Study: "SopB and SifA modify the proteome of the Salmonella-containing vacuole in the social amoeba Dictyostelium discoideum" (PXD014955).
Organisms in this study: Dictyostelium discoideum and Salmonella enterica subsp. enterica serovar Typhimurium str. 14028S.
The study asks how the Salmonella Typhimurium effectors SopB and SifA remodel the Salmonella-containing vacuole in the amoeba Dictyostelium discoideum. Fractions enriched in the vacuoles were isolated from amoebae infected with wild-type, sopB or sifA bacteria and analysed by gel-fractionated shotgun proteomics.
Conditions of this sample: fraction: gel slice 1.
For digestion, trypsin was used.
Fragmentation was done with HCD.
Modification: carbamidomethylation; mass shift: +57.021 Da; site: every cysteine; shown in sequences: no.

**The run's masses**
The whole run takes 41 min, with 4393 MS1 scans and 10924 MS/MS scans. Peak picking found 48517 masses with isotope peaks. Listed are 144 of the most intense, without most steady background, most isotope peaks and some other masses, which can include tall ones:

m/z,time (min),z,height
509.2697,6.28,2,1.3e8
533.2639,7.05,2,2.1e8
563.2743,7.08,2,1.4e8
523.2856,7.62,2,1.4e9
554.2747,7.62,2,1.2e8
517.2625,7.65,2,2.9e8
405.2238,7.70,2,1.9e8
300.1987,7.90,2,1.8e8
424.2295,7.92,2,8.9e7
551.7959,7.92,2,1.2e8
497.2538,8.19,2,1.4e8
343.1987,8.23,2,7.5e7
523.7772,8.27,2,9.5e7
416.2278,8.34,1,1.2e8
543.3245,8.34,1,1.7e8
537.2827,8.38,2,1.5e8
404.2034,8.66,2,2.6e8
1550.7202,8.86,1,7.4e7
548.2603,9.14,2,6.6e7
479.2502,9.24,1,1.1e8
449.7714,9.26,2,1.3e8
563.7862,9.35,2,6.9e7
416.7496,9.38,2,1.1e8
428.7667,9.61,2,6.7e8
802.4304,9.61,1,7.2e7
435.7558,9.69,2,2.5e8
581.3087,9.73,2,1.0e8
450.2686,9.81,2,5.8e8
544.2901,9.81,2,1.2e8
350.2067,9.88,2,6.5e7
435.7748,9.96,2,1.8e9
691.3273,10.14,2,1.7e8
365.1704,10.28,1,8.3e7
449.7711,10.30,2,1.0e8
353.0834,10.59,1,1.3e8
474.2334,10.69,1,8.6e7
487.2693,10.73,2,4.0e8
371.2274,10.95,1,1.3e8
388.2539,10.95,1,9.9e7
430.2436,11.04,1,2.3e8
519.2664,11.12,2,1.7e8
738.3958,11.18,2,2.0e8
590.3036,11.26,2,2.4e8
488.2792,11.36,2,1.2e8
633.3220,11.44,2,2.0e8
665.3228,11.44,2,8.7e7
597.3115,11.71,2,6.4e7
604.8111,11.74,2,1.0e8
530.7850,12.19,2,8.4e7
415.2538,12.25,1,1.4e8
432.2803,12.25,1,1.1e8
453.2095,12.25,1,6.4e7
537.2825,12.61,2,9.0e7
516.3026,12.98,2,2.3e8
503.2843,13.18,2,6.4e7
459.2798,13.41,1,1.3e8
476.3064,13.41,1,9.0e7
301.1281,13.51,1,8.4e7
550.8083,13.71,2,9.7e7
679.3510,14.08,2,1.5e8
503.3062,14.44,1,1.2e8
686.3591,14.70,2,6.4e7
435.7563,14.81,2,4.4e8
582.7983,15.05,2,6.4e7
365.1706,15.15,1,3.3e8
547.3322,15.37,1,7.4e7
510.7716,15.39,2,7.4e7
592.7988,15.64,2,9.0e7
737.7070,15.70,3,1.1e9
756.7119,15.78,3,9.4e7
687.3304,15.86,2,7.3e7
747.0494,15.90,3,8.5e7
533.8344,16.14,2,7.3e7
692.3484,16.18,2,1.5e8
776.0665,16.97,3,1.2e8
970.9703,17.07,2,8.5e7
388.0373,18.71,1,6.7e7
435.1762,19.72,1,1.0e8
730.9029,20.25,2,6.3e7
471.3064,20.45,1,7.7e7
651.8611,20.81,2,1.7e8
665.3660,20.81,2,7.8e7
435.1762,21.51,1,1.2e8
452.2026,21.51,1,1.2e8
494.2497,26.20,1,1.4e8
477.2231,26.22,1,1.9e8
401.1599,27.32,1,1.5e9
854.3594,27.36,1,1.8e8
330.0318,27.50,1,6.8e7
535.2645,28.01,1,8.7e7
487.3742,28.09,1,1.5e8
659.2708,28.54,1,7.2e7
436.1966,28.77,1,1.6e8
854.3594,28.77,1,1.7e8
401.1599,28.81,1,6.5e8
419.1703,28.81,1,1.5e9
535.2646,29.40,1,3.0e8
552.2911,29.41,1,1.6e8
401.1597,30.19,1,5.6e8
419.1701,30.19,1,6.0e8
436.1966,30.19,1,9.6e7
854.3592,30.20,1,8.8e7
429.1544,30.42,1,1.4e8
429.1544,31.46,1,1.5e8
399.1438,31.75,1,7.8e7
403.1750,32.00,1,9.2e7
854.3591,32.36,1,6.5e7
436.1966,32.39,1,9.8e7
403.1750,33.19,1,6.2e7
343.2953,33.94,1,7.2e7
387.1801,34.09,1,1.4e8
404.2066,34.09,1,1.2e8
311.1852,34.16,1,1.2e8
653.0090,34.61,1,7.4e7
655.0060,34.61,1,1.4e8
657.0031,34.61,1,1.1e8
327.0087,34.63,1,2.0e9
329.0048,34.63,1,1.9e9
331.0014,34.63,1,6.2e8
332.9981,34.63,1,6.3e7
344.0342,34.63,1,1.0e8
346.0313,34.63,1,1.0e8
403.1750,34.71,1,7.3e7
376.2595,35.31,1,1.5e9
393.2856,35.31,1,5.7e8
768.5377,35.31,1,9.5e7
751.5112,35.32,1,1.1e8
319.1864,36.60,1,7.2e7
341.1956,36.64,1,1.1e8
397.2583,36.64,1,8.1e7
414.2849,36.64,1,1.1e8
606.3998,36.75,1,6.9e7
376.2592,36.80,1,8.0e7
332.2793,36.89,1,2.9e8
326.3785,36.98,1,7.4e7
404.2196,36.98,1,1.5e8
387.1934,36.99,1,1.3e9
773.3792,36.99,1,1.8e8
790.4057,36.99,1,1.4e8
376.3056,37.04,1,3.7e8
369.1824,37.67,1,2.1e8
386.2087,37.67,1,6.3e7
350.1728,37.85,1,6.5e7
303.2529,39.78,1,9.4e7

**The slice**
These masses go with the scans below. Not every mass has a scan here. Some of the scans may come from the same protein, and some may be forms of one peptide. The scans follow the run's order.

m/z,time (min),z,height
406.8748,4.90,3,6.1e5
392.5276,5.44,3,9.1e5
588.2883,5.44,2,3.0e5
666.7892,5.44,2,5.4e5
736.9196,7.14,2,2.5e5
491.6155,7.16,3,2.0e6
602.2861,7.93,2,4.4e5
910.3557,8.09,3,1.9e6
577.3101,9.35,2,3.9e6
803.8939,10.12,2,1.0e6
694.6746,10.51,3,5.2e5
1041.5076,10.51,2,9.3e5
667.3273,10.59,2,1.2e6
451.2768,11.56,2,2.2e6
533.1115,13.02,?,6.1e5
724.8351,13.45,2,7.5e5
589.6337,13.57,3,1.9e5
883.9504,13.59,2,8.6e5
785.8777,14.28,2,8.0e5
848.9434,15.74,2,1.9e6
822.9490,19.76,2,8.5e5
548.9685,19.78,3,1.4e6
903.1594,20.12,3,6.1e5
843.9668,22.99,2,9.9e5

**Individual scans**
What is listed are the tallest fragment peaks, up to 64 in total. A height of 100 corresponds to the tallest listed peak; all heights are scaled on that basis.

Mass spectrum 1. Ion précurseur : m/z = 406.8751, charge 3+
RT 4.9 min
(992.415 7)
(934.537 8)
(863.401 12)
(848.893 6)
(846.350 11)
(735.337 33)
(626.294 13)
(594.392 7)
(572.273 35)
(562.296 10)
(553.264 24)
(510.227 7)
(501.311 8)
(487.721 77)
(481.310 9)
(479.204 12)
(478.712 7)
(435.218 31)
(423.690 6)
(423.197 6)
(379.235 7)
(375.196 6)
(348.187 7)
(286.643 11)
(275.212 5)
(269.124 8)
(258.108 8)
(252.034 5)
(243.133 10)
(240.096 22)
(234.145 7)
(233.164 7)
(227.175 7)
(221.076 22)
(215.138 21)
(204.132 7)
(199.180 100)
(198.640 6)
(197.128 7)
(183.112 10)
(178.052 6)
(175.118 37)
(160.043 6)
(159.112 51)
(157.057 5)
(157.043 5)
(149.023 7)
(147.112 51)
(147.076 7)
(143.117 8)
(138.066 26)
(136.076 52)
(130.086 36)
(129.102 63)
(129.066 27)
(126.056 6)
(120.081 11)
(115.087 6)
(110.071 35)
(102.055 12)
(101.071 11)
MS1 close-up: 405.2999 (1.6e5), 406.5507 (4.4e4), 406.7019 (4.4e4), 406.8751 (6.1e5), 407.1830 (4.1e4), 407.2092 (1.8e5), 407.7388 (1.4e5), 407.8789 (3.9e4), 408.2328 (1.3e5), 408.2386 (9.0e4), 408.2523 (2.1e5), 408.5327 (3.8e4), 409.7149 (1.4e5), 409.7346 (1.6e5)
Ranked matches:
1) LIEQYHSNSK (near certain)
Source protein: Poly [ADP-ribose] polymerase (DDB_G0286613, Q54LJ4)
Assignments: {"a2": 199.18, "y8-H2O 2+": 487.72, "y1-H2O": 129.10, "Imm-Y": 136.08, "y1": 147.11, "y1-NH3": 130.09, "Imm-H": 110.07, "y5": 572.27, "y6": 735.34, "y4": 435.22, "y9 2+": 553.26, "int(EQ-H2O)": 240.10, "int(IE-CO)": 215.14, "Imm-E": 102.06, "y7": 863.40, "Imm-Q": 101.07, "y5 2+": 286.64, "int(IE)": 243.13, "int(EQ)": 258.11, "b2": 227.18, "y2": 234.15, "y3": 348.19, "y7-H2O 2+": 423.20, "y7-NH3 2+": 423.69}

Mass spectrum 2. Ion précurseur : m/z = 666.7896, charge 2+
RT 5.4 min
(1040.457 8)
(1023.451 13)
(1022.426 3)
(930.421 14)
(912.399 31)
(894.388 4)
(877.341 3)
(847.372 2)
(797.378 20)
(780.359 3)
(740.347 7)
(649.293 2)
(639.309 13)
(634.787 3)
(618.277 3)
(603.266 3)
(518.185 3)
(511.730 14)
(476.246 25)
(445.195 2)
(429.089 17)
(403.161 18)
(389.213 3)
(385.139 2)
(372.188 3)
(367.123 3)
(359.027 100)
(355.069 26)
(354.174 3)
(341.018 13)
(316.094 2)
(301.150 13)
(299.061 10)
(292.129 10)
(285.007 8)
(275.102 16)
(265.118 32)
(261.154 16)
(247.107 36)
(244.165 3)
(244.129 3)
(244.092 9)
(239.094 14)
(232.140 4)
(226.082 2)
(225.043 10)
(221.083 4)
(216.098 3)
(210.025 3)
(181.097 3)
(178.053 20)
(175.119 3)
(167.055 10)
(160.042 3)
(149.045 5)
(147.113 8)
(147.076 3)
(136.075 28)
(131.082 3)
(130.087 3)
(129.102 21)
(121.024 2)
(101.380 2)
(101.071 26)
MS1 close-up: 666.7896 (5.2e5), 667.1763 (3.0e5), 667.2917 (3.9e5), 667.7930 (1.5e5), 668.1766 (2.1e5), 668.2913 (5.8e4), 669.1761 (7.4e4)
Ranked matches:
1) EYQDGTYSQNK (near certain)
Source protein: Poly [ADP-ribose] polymerase (DDB_G0286613, Q54LJ4)
Assignments: {"a2": 265.12, "y8": 912.40, "Imm-Y": 136.08, "Imm-Q": 101.07, "y4": 476.25, "y1-H2O": 129.10, "y7": 797.38, "b3-H2O": 403.16, "b2-H2O": 275.10, "y2": 261.15, "y9-H2O 2+": 511.73, "y9-NH3": 1023.45, "y5": 639.31, "y1": 147.11, "y9": 1040.46, "y6": 740.35, "y8-H2O": 894.39, "y3-NH3": 372.19, "y7-NH3": 780.36, "y3": 389.21, "b4-H2O": 518.19, "y1-NH3": 130.09, "y2-NH3": 244.13}

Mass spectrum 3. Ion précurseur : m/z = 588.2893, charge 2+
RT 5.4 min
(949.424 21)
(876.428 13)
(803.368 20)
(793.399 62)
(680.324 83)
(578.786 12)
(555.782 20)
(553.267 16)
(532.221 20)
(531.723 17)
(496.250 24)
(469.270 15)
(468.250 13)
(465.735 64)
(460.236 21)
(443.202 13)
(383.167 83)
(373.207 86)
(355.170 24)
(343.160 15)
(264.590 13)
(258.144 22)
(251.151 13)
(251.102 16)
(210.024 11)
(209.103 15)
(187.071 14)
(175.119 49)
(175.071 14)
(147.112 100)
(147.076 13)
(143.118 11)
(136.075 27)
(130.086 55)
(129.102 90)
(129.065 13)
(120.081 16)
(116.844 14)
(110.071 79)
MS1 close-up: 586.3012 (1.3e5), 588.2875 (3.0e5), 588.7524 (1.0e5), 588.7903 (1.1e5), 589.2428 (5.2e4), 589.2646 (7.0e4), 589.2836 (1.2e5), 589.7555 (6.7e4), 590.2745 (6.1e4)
Ranked matches:
1) SSAHIGYSPEK (near certain)
Source protein: Poly [ADP-ribose] polymerase (DDB_G0286613, Q54LJ4)
Assignments: {"y1": 147.11, "y1-H2O": 129.10, "y3": 373.21, "y6": 680.32, "b4": 383.17, "Imm-H": 110.07, "y8 2+": 465.74, "y7": 793.40, "y1-NH3": 130.09, "Imm-Y": 136.08, "a4": 355.17, "b5": 496.25, "y2-H2O": 258.14, "y4": 460.24, "b8": 803.37, "int(YS)": 251.10, "b6": 553.27, "int(AH)": 209.10, "b2": 175.07, "int(HI)": 251.15, "a2": 147.08}

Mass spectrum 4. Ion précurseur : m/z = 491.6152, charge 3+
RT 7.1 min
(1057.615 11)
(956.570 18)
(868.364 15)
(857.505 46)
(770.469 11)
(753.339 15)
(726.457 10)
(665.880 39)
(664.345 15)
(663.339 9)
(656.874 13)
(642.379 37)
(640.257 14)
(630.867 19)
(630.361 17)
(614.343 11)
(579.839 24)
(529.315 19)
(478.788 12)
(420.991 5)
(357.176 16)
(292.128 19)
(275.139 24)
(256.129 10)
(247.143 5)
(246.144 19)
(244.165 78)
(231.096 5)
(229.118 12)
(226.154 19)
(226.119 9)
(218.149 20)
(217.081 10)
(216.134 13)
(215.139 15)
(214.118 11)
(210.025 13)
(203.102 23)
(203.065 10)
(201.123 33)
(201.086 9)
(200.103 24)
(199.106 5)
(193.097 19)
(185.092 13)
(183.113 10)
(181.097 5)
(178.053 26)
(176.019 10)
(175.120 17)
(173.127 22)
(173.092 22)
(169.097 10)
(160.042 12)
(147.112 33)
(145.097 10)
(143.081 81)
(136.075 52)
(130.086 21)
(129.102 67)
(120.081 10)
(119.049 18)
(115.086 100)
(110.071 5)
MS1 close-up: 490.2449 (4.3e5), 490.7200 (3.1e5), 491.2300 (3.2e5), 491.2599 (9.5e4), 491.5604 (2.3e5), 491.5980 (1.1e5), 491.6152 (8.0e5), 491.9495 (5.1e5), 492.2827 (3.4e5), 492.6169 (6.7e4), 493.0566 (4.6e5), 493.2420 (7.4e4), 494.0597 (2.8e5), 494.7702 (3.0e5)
Ranked matches:
1) AAATTTVSKPTSLPK (near certain)
Source protein: Poly [ADP-ribose] polymerase (DDB_G0286613, Q54LJ4)
Assignments: {"a2": 115.09, "b2": 143.08, "y2": 244.17, "y1-H2O": 129.10, "y8": 857.51, "y13 2+": 665.88, "y6": 642.38, "int(TV)": 201.12, "y1": 147.11, "y11 2+": 579.84, "int(TT)": 203.10, "int(AT)": 173.09, "int(TV-CO)": 173.13, "y1-NH3": 130.09, "y2-H2O": 226.15, "y12 2+ M+1": 630.87, "y10 2+": 529.32, "y9": 956.57, "y12 2+": 630.36, "y13-H2O 2+": 656.87, "int(SK)": 216.13, "int(TT-H2O)": 185.09, "y9 2+": 478.79, "y10": 1057.62, "y7": 770.47, "b3": 214.12, "int(TV-H2O)": 183.11, "int(AT-CO)": 145.10, "int(PT)": 199.11, "int(PT-H2O)": 181.10}

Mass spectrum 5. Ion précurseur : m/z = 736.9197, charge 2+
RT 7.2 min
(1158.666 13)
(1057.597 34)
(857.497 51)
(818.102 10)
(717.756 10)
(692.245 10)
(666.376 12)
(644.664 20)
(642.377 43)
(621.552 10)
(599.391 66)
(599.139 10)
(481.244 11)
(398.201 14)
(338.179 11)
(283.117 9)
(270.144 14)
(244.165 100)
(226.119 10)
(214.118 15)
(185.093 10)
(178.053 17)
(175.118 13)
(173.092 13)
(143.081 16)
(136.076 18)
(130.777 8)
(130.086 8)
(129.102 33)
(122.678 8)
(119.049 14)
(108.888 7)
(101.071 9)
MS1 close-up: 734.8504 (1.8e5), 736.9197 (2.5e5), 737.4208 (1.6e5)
Same neutral mass as scan 4, at another charge and at about the same time. Shared peaks include that scan's b2, b3, y2, y6 and y8.
Ranked matches:
1) AAATTTVSKPTSLPK (very likely)
Source protein: Poly [ADP-ribose] polymerase (DDB_G0286613, Q54LJ4)
Assignments: {"y2": 244.17, "y8": 857.50, "y6": 642.38, "y1-H2O": 129.10, "b2": 143.08, "b3": 214.12, "b5-H2O": 398.20, "y11": 1158.67, "int(AT)": 173.09, "y1-NH3": 130.09}

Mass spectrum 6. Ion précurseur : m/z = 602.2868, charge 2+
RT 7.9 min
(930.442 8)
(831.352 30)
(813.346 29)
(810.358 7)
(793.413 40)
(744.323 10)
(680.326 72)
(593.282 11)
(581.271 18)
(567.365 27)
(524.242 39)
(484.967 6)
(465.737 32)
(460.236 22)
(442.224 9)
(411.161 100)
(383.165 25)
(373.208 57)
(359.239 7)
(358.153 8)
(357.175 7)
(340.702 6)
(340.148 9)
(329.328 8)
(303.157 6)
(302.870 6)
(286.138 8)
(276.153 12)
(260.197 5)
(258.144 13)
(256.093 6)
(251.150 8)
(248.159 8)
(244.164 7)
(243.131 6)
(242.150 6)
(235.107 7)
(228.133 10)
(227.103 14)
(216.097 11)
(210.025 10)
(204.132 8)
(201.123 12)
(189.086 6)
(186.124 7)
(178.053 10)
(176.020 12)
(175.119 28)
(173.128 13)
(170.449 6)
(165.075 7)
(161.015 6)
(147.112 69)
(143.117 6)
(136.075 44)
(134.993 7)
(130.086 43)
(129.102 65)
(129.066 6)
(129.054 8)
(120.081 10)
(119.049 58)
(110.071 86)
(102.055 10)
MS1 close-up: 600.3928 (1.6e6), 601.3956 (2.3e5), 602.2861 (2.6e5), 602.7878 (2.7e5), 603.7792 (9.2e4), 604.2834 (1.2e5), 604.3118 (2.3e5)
Compared with scan 3, this peptide measures about 27.99 Da heavier. Recurring here: that scan's y1, y3, y4, y6, y7 and y8 2+. Shifted by that mass: scan 3's b4 to 411.16, b5 to 524.24, b6 to 581.27, b8 to 831.35.
Ranked matches:
1) [Formyl]-SSAHIGYSPEK (toss-up)
2) S[Formyl]SAHIGYSPEK (long shot)
3) SS[Formyl]AHIGYSPEK (long shot)
Source protein: Poly [ADP-ribose] polymerase (DDB_G0286613, Q54LJ4)
Assignments (best match): {"b4": 411.16, "Imm-H": 110.07, "y6": 680.33, "y1": 147.11, "y1-H2O": 129.10, "y3": 373.21, "Imm-Y": 136.08, "y1-NH3": 130.09, "y7": 793.41, "b5": 524.24, "y8 2+": 465.74, "b8": 831.35, "b8-H2O": 813.35, "a4": 383.17, "y4": 460.24, "b6": 581.27, "int(PE)": 227.10, "y2-H2O": 258.14, "y2": 276.15, "precursor-H2O 2+": 593.28, "Imm-E": 102.06, "b7": 744.32, "y4-H2O": 442.22, "int(HI)": 251.15, "b3-H2O": 256.09}

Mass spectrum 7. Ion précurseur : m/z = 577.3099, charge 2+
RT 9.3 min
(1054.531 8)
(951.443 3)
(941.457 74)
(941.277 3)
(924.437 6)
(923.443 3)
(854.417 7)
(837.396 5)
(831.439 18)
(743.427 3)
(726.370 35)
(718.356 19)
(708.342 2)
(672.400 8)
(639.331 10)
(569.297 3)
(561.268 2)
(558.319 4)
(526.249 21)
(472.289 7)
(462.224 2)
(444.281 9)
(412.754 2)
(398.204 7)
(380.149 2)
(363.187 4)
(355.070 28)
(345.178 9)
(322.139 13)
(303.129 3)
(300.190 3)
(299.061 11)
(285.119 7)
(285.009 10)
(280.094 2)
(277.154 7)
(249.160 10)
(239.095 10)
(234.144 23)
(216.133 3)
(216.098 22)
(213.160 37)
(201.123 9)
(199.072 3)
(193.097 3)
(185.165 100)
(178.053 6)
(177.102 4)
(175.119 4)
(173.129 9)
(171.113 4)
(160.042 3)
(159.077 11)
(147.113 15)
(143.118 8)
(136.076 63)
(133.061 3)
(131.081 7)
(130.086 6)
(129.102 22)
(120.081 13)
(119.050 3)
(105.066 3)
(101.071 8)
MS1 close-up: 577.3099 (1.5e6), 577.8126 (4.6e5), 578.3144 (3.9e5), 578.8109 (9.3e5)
Ranked matches:
1) VLSQSLYESK (near certain)
Source protein: Poly [ADP-ribose] polymerase (DDB_G0286613, Q54LJ4)
Assignments: {"a2": 185.17, "y8": 941.46, "Imm-Y": 136.08, "b2": 213.16, "y6": 726.37, "y2": 234.14, "int(SQ)": 216.10, "y1-H2O": 129.10, "y4": 526.25, "y1": 147.11, "y5": 639.33, "int(LY-CO)": 249.16, "y3-H2O": 345.18, "int(LS-CO)": 173.13, "int(LS)": 201.12, "y9": 1054.53, "Imm-Q": 101.07, "y7": 854.42, "int(LY)": 277.15, "int(SQS-H2O)": 285.12, "y1-NH3": 130.09, "y8-NH3": 924.44, "y7-NH3": 837.40, "y3": 363.19, "y8-H2O": 923.44, "int(SQS)": 303.13, "b3": 300.19, "y2-H2O": 216.13, "y8-H2O 2+": 462.22}

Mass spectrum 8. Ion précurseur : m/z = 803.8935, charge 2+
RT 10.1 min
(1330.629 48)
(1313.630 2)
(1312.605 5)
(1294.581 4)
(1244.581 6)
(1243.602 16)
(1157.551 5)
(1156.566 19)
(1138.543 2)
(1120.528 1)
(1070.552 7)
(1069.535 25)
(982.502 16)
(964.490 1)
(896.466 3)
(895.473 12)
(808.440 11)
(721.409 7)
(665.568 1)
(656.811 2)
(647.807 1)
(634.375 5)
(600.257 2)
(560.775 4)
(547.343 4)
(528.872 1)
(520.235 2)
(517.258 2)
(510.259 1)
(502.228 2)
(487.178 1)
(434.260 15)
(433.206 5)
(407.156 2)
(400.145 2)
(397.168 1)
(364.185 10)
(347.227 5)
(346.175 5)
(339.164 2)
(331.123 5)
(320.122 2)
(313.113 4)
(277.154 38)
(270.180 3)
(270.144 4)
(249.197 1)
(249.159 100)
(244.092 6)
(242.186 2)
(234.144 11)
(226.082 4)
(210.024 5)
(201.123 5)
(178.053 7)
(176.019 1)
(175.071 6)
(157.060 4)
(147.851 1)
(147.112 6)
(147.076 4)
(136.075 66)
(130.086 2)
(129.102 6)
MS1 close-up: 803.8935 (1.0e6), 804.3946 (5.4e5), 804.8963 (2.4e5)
Ranked matches:
1) YLSSSSSSSSSLSLSK (near certain)
Source protein: Poly [ADP-ribose] polymerase (DDB_G0286613, Q54LJ4)
Assignments: {"a2": 249.16, "Imm-Y": 136.08, "y14": 1330.63, "b2": 277.15, "y11": 1069.54, "y12": 1156.57, "y13": 1243.60, "y10": 982.50, "y4": 434.26, "y9": 895.47, "y8": 808.44, "y2": 234.14, "b3": 364.19, "y7": 721.41, "int(SS)": 175.07, "y1-H2O": 129.10, "y1": 147.11, "b4-H2O": 433.21, "y3": 347.23, "int(LS)": 201.12, "b3-H2O": 346.18, "y6": 634.38, "int(SS-H2O)": 157.06, "y5": 547.34, "int(SS-CO)": 147.08, "y14-H2O 2+": 656.81, "y1-NH3": 130.09, "b5-H2O": 520.24, "y10-H2O": 964.49}

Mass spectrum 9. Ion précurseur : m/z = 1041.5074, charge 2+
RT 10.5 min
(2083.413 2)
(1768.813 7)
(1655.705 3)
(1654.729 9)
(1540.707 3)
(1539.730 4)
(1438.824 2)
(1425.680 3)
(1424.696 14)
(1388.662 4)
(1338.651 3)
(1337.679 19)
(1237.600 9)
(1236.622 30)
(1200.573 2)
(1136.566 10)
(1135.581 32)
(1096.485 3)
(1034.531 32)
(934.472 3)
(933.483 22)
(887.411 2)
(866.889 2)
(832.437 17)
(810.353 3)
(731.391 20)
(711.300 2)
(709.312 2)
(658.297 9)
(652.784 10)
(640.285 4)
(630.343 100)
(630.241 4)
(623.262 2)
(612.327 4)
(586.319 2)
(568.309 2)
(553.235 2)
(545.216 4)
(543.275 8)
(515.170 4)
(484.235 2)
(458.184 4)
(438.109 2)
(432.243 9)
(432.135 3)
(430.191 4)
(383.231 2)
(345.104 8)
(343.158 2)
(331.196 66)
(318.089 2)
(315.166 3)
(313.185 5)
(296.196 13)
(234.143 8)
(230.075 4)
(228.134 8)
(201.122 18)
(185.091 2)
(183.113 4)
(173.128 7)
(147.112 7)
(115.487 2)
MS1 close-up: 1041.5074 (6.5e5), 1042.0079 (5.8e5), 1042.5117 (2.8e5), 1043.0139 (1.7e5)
Ranked matches:
1) LSINDDSTTTTTTTPTTPSK (near certain)
Source protein: Poly [ADP-ribose] polymerase (DDB_G0286613, Q54LJ4)
Assignments: {"y6": 630.34, "y3": 331.20, "y10": 1034.53, "y11": 1135.58, "y12": 1236.62, "y9": 933.48, "y7": 731.39, "y13": 1337.68, "b2": 201.12, "y8": 832.44, "y14": 1424.70, "b3-H2O": 296.20, "y4": 432.24, "b6": 658.30, "y2": 234.14, "b5": 543.28, "int(NDD)": 345.10, "int(IN)": 228.13, "a2": 173.13, "y1": 147.11, "y17": 1768.81, "y3-H2O": 313.19, "int(INDD)": 458.18, "y6-H2O": 612.33, "b2-H2O": 183.11, "int(SIND)": 430.19, "int(ND)": 230.08, "y15": 1539.73, "b6-H2O": 640.29, "int(SIN)": 315.17, "int(NDDS)": 432.14, "int(DDS)": 318.09, "int(PS)": 185.09, "int(PTTPS)": 484.24, "int(IND)": 343.16}

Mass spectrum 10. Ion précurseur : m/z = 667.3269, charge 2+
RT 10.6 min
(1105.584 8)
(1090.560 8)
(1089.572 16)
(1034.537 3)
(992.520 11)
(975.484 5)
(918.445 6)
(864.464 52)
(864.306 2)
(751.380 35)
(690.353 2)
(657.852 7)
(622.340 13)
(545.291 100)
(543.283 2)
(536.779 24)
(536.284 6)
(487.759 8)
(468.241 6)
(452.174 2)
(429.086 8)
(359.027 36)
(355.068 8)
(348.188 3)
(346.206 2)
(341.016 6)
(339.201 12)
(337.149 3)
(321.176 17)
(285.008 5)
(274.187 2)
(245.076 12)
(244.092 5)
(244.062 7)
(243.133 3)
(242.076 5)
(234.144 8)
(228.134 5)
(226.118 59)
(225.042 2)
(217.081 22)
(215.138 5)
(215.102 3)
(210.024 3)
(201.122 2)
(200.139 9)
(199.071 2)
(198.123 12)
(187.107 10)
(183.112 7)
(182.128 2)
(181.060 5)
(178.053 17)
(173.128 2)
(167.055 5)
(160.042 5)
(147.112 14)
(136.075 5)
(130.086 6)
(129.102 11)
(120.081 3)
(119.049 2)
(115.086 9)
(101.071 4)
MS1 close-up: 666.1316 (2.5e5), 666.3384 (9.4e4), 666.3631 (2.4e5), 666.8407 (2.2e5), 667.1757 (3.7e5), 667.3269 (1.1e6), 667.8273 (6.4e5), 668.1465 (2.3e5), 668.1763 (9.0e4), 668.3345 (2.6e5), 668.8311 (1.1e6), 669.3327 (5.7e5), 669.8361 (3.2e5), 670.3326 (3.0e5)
Ranked matches:
1) DEPQIESTISSK (near certain)
Source protein: Poly [ADP-ribose] polymerase (DDB_G0286613, Q54LJ4)
Assignments: {"y10 2+": 545.29, "int(PQ)": 226.12, "y8": 864.46, "y7": 751.38, "y10-NH3 2+": 536.78, "a2": 217.08, "y3": 321.18, "y10": 1089.57, "y1": 147.11, "y6": 622.34, "int(PQ-CO)": 198.12, "int(PQI)": 339.20, "b2": 245.08, "y9": 992.52, "y1-H2O": 129.10, "y9-H2O 2+": 487.76, "y2": 234.14, "int(IS-H2O)": 183.11, "int(EPQI)": 468.24, "y10-H2O 2+": 536.28, "y1-NH3": 130.09, "int(TI)": 215.14, "Imm-Q": 101.07, "int(IE)": 243.13, "int(IS)": 201.12, "int(IS-CO)": 173.13, "b4-H2O": 452.17}

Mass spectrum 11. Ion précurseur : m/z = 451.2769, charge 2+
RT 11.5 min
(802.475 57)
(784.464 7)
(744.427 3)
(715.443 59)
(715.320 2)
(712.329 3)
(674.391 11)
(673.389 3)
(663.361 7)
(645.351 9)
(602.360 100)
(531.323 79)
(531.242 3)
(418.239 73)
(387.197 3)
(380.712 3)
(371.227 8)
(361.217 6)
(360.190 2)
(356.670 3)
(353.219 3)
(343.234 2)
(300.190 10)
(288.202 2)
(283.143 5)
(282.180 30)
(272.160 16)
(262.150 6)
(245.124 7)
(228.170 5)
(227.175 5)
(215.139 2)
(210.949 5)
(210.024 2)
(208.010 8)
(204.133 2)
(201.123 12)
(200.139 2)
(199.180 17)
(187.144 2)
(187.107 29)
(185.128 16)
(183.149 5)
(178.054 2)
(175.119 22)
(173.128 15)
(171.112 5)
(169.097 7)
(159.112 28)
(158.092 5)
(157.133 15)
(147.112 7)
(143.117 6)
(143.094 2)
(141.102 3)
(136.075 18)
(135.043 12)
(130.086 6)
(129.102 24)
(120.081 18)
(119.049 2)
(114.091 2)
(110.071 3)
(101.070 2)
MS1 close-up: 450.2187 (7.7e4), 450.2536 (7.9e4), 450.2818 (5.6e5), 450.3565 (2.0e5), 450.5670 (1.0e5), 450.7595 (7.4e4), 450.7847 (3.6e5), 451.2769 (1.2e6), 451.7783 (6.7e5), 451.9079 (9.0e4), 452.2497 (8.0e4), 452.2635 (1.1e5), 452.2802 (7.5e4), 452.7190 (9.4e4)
Ranked matches:
1) VSLALGVSR (near certain)
Source protein: Poly [ADP-ribose] polymerase (DDB_G0286613, Q54LJ4)
Assignments: {"y6": 602.36, "y5": 531.32, "y4": 418.24, "y7": 715.44, "y8": 802.48, "b3-H2O": 282.18, "b2": 187.11, "a2": 159.11, "y1": 175.12, "int(LA)": 185.13, "int(SLA)": 272.16, "int(LA-CO)": 157.13, "int(SL-CO)": 173.13, "int(SL)": 201.12, "b3": 300.19, "b4": 371.23, "y8-H2O": 784.46, "y2-NH3": 245.12, "b2-H2O": 169.10, "int(LG-CO)": 143.12, "y3": 361.22, "y2": 262.15, "y1-NH3": 158.09, "int(LG)": 171.11, "b4-H2O": 353.22, "a4": 343.23}

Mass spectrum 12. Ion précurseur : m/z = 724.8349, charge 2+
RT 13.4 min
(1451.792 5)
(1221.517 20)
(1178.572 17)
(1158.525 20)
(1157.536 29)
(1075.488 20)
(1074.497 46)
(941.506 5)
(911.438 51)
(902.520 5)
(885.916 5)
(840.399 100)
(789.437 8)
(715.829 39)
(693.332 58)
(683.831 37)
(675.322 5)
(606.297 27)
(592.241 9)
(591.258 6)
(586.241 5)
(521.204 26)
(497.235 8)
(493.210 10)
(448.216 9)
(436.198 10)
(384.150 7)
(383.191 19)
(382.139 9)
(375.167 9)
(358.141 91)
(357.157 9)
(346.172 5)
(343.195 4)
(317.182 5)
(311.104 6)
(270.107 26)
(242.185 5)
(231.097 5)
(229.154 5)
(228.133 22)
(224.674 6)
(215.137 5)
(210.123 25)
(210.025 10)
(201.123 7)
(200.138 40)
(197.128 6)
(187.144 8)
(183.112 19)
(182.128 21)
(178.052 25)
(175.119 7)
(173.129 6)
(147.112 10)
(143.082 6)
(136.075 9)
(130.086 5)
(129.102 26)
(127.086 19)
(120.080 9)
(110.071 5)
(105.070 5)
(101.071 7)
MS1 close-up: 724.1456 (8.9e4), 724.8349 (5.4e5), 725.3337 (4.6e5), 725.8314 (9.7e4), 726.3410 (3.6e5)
Ranked matches:
1) QVM[Oxidation]YAFSGICTR (near certain)
Source protein: Poly [ADP-ribose] polymerase (DDB_G0286613, Q54LJ4)
Assignments: {"y7": 840.40, "b3-NH3": 358.14, "y6": 693.33, "y8": 911.44, "y9": 1074.50, "a2": 200.14, "precursor-H2O 2+": 715.83, "y10-CH4SO": 1157.54, "y5": 606.30, "b4-NH3": 521.20, "b2-H2O": 210.12, "b2": 228.13, "y10": 1221.52, "y3": 436.20, "Imm-Y": 136.08, "b3-H2O": 357.16, "Imm-F": 120.08, "b5-NH3": 592.24, "b3": 375.17, "int(M[Oxidation]YA)": 382.14, "a1": 101.07, "y1": 175.12, "int(M[Oxidation]Y)": 311.10, "b5-H2O": 591.26, "y6-H2O": 675.32}

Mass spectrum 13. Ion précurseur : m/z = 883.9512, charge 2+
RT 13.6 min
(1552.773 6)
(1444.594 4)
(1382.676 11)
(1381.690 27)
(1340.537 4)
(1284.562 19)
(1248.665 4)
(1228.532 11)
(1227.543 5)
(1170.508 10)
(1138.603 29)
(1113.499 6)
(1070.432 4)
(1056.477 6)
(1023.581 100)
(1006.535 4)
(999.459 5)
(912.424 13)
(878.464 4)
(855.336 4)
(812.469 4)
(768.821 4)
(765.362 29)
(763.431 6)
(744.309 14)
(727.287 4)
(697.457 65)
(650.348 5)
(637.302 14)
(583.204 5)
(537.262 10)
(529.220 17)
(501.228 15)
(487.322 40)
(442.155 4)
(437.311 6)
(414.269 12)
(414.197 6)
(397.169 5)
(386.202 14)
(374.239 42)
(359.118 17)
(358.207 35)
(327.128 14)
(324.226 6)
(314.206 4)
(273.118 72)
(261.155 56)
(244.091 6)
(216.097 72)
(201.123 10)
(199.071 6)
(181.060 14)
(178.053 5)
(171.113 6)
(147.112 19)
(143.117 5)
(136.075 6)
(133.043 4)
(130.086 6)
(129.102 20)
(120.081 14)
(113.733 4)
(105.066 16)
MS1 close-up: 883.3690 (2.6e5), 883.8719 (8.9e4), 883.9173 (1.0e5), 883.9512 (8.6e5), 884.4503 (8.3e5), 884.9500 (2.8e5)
Ranked matches:
1) SQGIDQDPNDPILLNK (near certain)
Source protein: Poly [ADP-ribose] polymerase (DDB_G0286613, Q54LJ4)
Assignments: {"y9": 1023.58, "b3": 273.12, "b2": 216.10, "y6": 697.46, "y2": 261.16, "y3": 374.24, "y4": 487.32, "a4": 358.21, "y10": 1138.60, "y12": 1381.69, "y1-H2O": 129.10, "y1": 147.11, "int(DQD)": 359.12, "b5": 501.23, "int(DPN)": 327.13, "b7": 744.31, "b4": 386.20, "int(PNDPI)": 537.26, "int(PILL)": 437.31, "y1-NH3": 130.09, "int(QGID)": 414.20, "int(PIL)": 324.23, "int(DQ)": 244.09, "int(GI)": 171.11, "b2-NH3": 199.07, "int(GI-CO)": 143.12, "int(PNDPIL)": 650.35, "int(DPND)": 442.16, "b10": 1070.43, "b7-NH3": 727.29}
Further peaks fit a co-eluting peptide: FSSCGGGGGSFGAGGGFGSR [z=2] - y7 637.30, y9 765.36, y10 912.42, y11 999.46, y12 1056.48, y13 1113.50, y15 1227.54, y16 1284.56, y17 1444.59

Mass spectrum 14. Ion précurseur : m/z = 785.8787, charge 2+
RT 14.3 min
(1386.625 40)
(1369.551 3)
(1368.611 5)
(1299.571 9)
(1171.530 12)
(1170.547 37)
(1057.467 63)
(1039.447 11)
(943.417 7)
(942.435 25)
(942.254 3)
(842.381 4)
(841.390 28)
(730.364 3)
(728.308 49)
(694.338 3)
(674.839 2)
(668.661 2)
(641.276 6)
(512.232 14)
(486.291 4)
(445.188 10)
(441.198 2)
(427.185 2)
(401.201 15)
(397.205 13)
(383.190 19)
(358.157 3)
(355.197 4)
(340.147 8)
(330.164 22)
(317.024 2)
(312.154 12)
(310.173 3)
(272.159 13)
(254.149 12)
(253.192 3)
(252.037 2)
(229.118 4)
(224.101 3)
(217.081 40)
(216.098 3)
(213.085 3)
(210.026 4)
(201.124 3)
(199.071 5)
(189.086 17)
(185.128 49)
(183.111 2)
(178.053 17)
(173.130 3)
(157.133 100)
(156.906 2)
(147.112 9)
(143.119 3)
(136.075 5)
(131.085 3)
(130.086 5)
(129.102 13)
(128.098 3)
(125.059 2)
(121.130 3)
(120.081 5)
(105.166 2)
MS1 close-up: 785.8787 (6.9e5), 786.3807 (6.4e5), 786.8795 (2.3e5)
Ranked matches:
1) AISELDTLSEDSYK (near certain)
Source protein: Poly [ADP-ribose] polymerase (DDB_G0286613, Q54LJ4)
Assignments: {"a2": 157.13, "y9": 1057.47, "y6": 728.31, "b2": 185.13, "int(SE)": 217.08, "y12": 1386.63, "y10": 1170.55, "y7": 841.39, "y8": 942.44, "int(ISE)": 330.16, "b4-H2O": 383.19, "int(SE-CO)": 189.09, "b4": 401.20, "y4": 512.23, "y3": 397.21, "y1-H2O": 129.10, "b3": 272.16, "b3-H2O": 254.15, "int(ISE-H2O)": 312.15, "y9-H2O": 1039.45, "int(SELD)": 445.19, "y11": 1299.57, "y1": 147.11, "int(ELD-H2O)": 340.15, "y5": 641.28, "y1-NH3": 130.09, "Imm-Y": 136.08, "int(SE-H2O)": 199.07, "y12-H2O": 1368.61, "int(LD)": 229.12, "b7": 730.36, "int(IS)": 201.12, "int(ELD)": 358.16, "y2": 310.17, "int(IS-H2O)": 183.11}

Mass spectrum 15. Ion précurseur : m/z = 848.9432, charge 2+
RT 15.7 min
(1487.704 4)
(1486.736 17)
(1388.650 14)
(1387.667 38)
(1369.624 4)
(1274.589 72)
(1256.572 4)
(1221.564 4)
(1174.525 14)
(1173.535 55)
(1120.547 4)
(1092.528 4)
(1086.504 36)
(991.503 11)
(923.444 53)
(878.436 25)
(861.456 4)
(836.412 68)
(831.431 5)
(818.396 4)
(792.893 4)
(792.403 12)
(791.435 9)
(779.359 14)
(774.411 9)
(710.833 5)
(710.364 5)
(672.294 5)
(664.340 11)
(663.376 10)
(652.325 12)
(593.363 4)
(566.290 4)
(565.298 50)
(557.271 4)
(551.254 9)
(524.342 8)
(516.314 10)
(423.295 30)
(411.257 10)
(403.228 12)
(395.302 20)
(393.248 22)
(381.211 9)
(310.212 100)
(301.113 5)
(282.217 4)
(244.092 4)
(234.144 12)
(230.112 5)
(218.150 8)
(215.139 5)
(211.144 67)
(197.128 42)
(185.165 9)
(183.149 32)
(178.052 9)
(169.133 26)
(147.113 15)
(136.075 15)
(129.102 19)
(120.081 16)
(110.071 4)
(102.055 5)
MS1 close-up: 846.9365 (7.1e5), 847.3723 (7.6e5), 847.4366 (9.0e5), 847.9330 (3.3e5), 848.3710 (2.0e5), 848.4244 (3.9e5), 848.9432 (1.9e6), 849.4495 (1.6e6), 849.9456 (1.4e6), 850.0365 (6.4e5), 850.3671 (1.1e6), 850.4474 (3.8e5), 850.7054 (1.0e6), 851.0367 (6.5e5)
Ranked matches:
1) LPVLTSYSPSSPSFSK (near certain)
Source protein: Poly [ADP-ribose] polymerase (DDB_G0286613, Q54LJ4)
Assignments: {"b3": 310.21, "y12": 1274.59, "y8": 836.41, "b2": 211.14, "y11": 1173.54, "y9": 923.44, "y5": 565.30, "int(PV)": 197.13, "y13": 1387.67, "y10": 1086.50, "a2": 183.15, "b4": 423.30, "int(PV-CO)": 169.13, "a4": 395.30, "y1-H2O": 129.10, "y14": 1486.74, "Imm-F": 120.08, "Imm-Y": 136.08, "y1": 147.11, "y15 2+": 792.40, "y2": 234.14, "y6": 652.33, "int(PVLT)": 411.26, "y3": 381.21, "b5": 524.34, "int(LT)": 215.14, "y12-H2O": 1256.57, "y8-H2O": 818.40, "b6-H2O": 593.36, "a3": 282.22}

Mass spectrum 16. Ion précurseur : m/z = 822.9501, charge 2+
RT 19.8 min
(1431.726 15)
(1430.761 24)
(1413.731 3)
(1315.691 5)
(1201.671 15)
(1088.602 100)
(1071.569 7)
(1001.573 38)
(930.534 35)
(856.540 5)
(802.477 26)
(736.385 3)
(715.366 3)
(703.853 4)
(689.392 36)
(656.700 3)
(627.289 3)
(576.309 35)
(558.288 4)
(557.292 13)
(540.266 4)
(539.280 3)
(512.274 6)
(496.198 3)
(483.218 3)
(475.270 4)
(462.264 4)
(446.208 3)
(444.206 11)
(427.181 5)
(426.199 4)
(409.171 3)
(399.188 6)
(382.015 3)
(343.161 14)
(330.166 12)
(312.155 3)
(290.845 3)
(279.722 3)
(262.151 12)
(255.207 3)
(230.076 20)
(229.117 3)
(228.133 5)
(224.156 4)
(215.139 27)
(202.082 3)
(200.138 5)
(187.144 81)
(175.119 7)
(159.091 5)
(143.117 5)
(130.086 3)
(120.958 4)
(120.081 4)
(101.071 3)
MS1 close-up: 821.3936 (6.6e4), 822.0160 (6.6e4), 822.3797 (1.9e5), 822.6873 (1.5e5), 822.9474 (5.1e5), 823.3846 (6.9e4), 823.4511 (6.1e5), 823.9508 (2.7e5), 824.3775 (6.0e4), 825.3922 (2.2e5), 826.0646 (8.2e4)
Ranked matches:
1) TIDNLSAQLINSLSR (near certain)
Source protein: Poly [ADP-ribose] polymerase (DDB_G0286613, Q54LJ4)
Assignments: {"y10": 1088.60, "a2": 187.14, "y9": 1001.57, "y6": 689.39, "y8": 930.53, "y5": 576.31, "b2": 215.14, "y7": 802.48, "y13": 1430.76, "int(DN)": 230.08, "int(IDN)": 343.16, "b5": 557.29, "b3": 330.17, "y2": 262.15, "b4": 444.21, "y1": 175.12, "y10-NH3": 1071.57, "int(NL-CO)": 200.14, "int(NL)": 228.13, "b4-NH3": 427.18, "b4-H2O": 426.20, "y4": 462.26, "b5-NH3": 540.27, "b7": 715.37, "Imm-Q": 101.07, "int(NS)": 202.08, "b5-H2O": 539.28, "y13-NH3": 1413.73, "int(ID)": 229.12, "b3-H2O": 312.16}

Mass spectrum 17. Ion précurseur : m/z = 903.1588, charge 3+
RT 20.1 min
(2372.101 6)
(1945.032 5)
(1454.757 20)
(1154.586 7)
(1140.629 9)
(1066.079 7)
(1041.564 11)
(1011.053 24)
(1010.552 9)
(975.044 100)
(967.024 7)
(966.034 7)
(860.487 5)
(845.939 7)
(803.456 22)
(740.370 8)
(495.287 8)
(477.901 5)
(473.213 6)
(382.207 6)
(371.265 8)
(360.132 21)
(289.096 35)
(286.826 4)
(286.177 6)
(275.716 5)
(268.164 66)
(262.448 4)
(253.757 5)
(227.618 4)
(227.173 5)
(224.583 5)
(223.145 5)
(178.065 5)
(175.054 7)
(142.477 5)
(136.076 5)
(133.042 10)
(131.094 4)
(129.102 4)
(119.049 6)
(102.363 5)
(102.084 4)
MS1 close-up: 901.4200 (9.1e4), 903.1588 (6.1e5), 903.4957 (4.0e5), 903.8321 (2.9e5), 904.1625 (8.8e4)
Ranked matches:
1) ATLICQAPGGGLITNVVHTPEIGFIK at M+1 (toss-up)
Source protein: Poly [ADP-ribose] polymerase (DDB_G0286613, Q54LJ4), if the peptide is right
Assignments: {"y19 2+": 975.04, "b3-H2O": 268.16, "int(CQ)": 289.10, "y20 2+ M+1": 1011.05, "y7": 803.46, "int(CQA)": 360.13, "y9": 1041.56, "Imm-C(cam)": 133.04, "y10": 1140.63, "y20 2+": 1010.55, "int(PGGGLI)": 495.29, "b7-H2O": 740.37, "y21-NH3 2+": 1066.08, "y19-H2O 2+": 966.03, "y22 2+": 1154.59, "int(PGGGL)": 382.21, "b3": 286.18, "int(ICQA)": 473.21, "int(LI)": 227.17, "y16-H2O 2+": 860.49, "y1-H2O": 129.10}

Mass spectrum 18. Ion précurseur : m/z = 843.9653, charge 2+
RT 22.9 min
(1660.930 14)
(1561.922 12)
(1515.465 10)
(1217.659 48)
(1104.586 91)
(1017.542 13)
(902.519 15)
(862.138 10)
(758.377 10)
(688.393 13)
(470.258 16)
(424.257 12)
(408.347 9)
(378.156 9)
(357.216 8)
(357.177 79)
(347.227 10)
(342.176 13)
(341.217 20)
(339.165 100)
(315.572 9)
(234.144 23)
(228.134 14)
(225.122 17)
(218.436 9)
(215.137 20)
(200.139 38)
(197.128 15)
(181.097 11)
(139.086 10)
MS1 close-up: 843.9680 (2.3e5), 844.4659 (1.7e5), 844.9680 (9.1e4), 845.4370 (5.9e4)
Ranked matches:
1) ELNLLSDTINNLISK (near certain)
Source protein: Poly [ADP-ribose] polymerase (DDB_G0286613, Q54LJ4)
Assignments: {"b3-H2O": 339.17, "y10": 1104.59, "b3": 357.18, "y11": 1217.66, "int(LN-CO)": 200.14, "y2": 234.14, "int(LNL)": 341.22, "a2": 215.14, "b2-H2O": 225.12, "b4": 470.26, "y8": 902.52, "int(LN)": 228.13, "y6": 688.39, "int(INN)": 342.18, "y9": 1017.54, "y3": 347.23}

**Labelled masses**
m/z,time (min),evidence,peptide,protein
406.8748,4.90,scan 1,LIEQYHSNSK,Poly [ADP-ribose] polymerase (Q54LJ4)
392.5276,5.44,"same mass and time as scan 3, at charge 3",SSAHIGYSPEK,Poly [ADP-ribose] polymerase (Q54LJ4)
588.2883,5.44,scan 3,SSAHIGYSPEK,Poly [ADP-ribose] polymerase (Q54LJ4)
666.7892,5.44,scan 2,EYQDGTYSQNK,Poly [ADP-ribose] polymerase (Q54LJ4)
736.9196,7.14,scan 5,AAATTTVSKPTSLPK,Poly [ADP-ribose] polymerase (Q54LJ4)
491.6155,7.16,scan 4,AAATTTVSKPTSLPK,Poly [ADP-ribose] polymerase (Q54LJ4)
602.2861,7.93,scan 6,[Formyl]-SSAHIGYSPEK (site uncertain),Poly [ADP-ribose] polymerase (Q54LJ4)
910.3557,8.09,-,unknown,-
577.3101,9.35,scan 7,VLSQSLYESK,Poly [ADP-ribose] polymerase (Q54LJ4)
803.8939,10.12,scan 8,YLSSSSSSSSSLSLSK,Poly [ADP-ribose] polymerase (Q54LJ4)
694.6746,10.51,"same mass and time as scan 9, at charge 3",LSINDDSTTTTTTTPTTPSK,Poly [ADP-ribose] polymerase (Q54LJ4)
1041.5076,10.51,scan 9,LSINDDSTTTTTTTPTTPSK,Poly [ADP-ribose] polymerase (Q54LJ4)
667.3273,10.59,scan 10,DEPQIESTISSK,Poly [ADP-ribose] polymerase (Q54LJ4)
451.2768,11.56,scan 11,VSLALGVSR,Poly [ADP-ribose] polymerase (Q54LJ4)
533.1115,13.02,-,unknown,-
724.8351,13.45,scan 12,QVM[Oxidation]YAFSGICTR,Poly [ADP-ribose] polymerase (Q54LJ4)
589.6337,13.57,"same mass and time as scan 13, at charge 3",SQGIDQDPNDPILLNK,Poly [ADP-ribose] polymerase (Q54LJ4)
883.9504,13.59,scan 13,SQGIDQDPNDPILLNK,Poly [ADP-ribose] polymerase (Q54LJ4)
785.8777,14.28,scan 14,AISELDTLSEDSYK,Poly [ADP-ribose] polymerase (Q54LJ4)
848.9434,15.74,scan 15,LPVLTSYSPSSPSFSK,Poly [ADP-ribose] polymerase (Q54LJ4)
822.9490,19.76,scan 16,TIDNLSAQLINSLSR,Poly [ADP-ribose] polymerase (Q54LJ4)
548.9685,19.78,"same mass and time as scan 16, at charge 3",TIDNLSAQLINSLSR,Poly [ADP-ribose] polymerase (Q54LJ4)
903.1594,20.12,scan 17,ATLICQAPGGGLITNVVHTPEIGFIK at M+1 (uncertain),"Poly [ADP-ribose] polymerase (Q54LJ4), if the peptide is right"
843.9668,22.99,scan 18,ELNLLSDTINNLISK,Poly [ADP-ribose] polymerase (Q54LJ4)

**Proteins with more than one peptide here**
- Scans 1, 2, 3, 4, 5, 6, 7, 8, 9, 10, 11, 12, 13, 14, 15, 16 and 18: 15 peptides of Poly [ADP-ribose] polymerase (DDB_G0286613, Q54LJ4). These scans cover residues 1242-1253, 1294-1304, 1373-1388, 1395-1404, 1426-1440, 1445-1464, 1584-1597, 1646-1657, 1937-1952, 2028-2038, 2122-2136, 2234-2248, 2275-2284, 2372-2387 and 2474-2482 of its 2563 residues. Scan 17 may belong here too.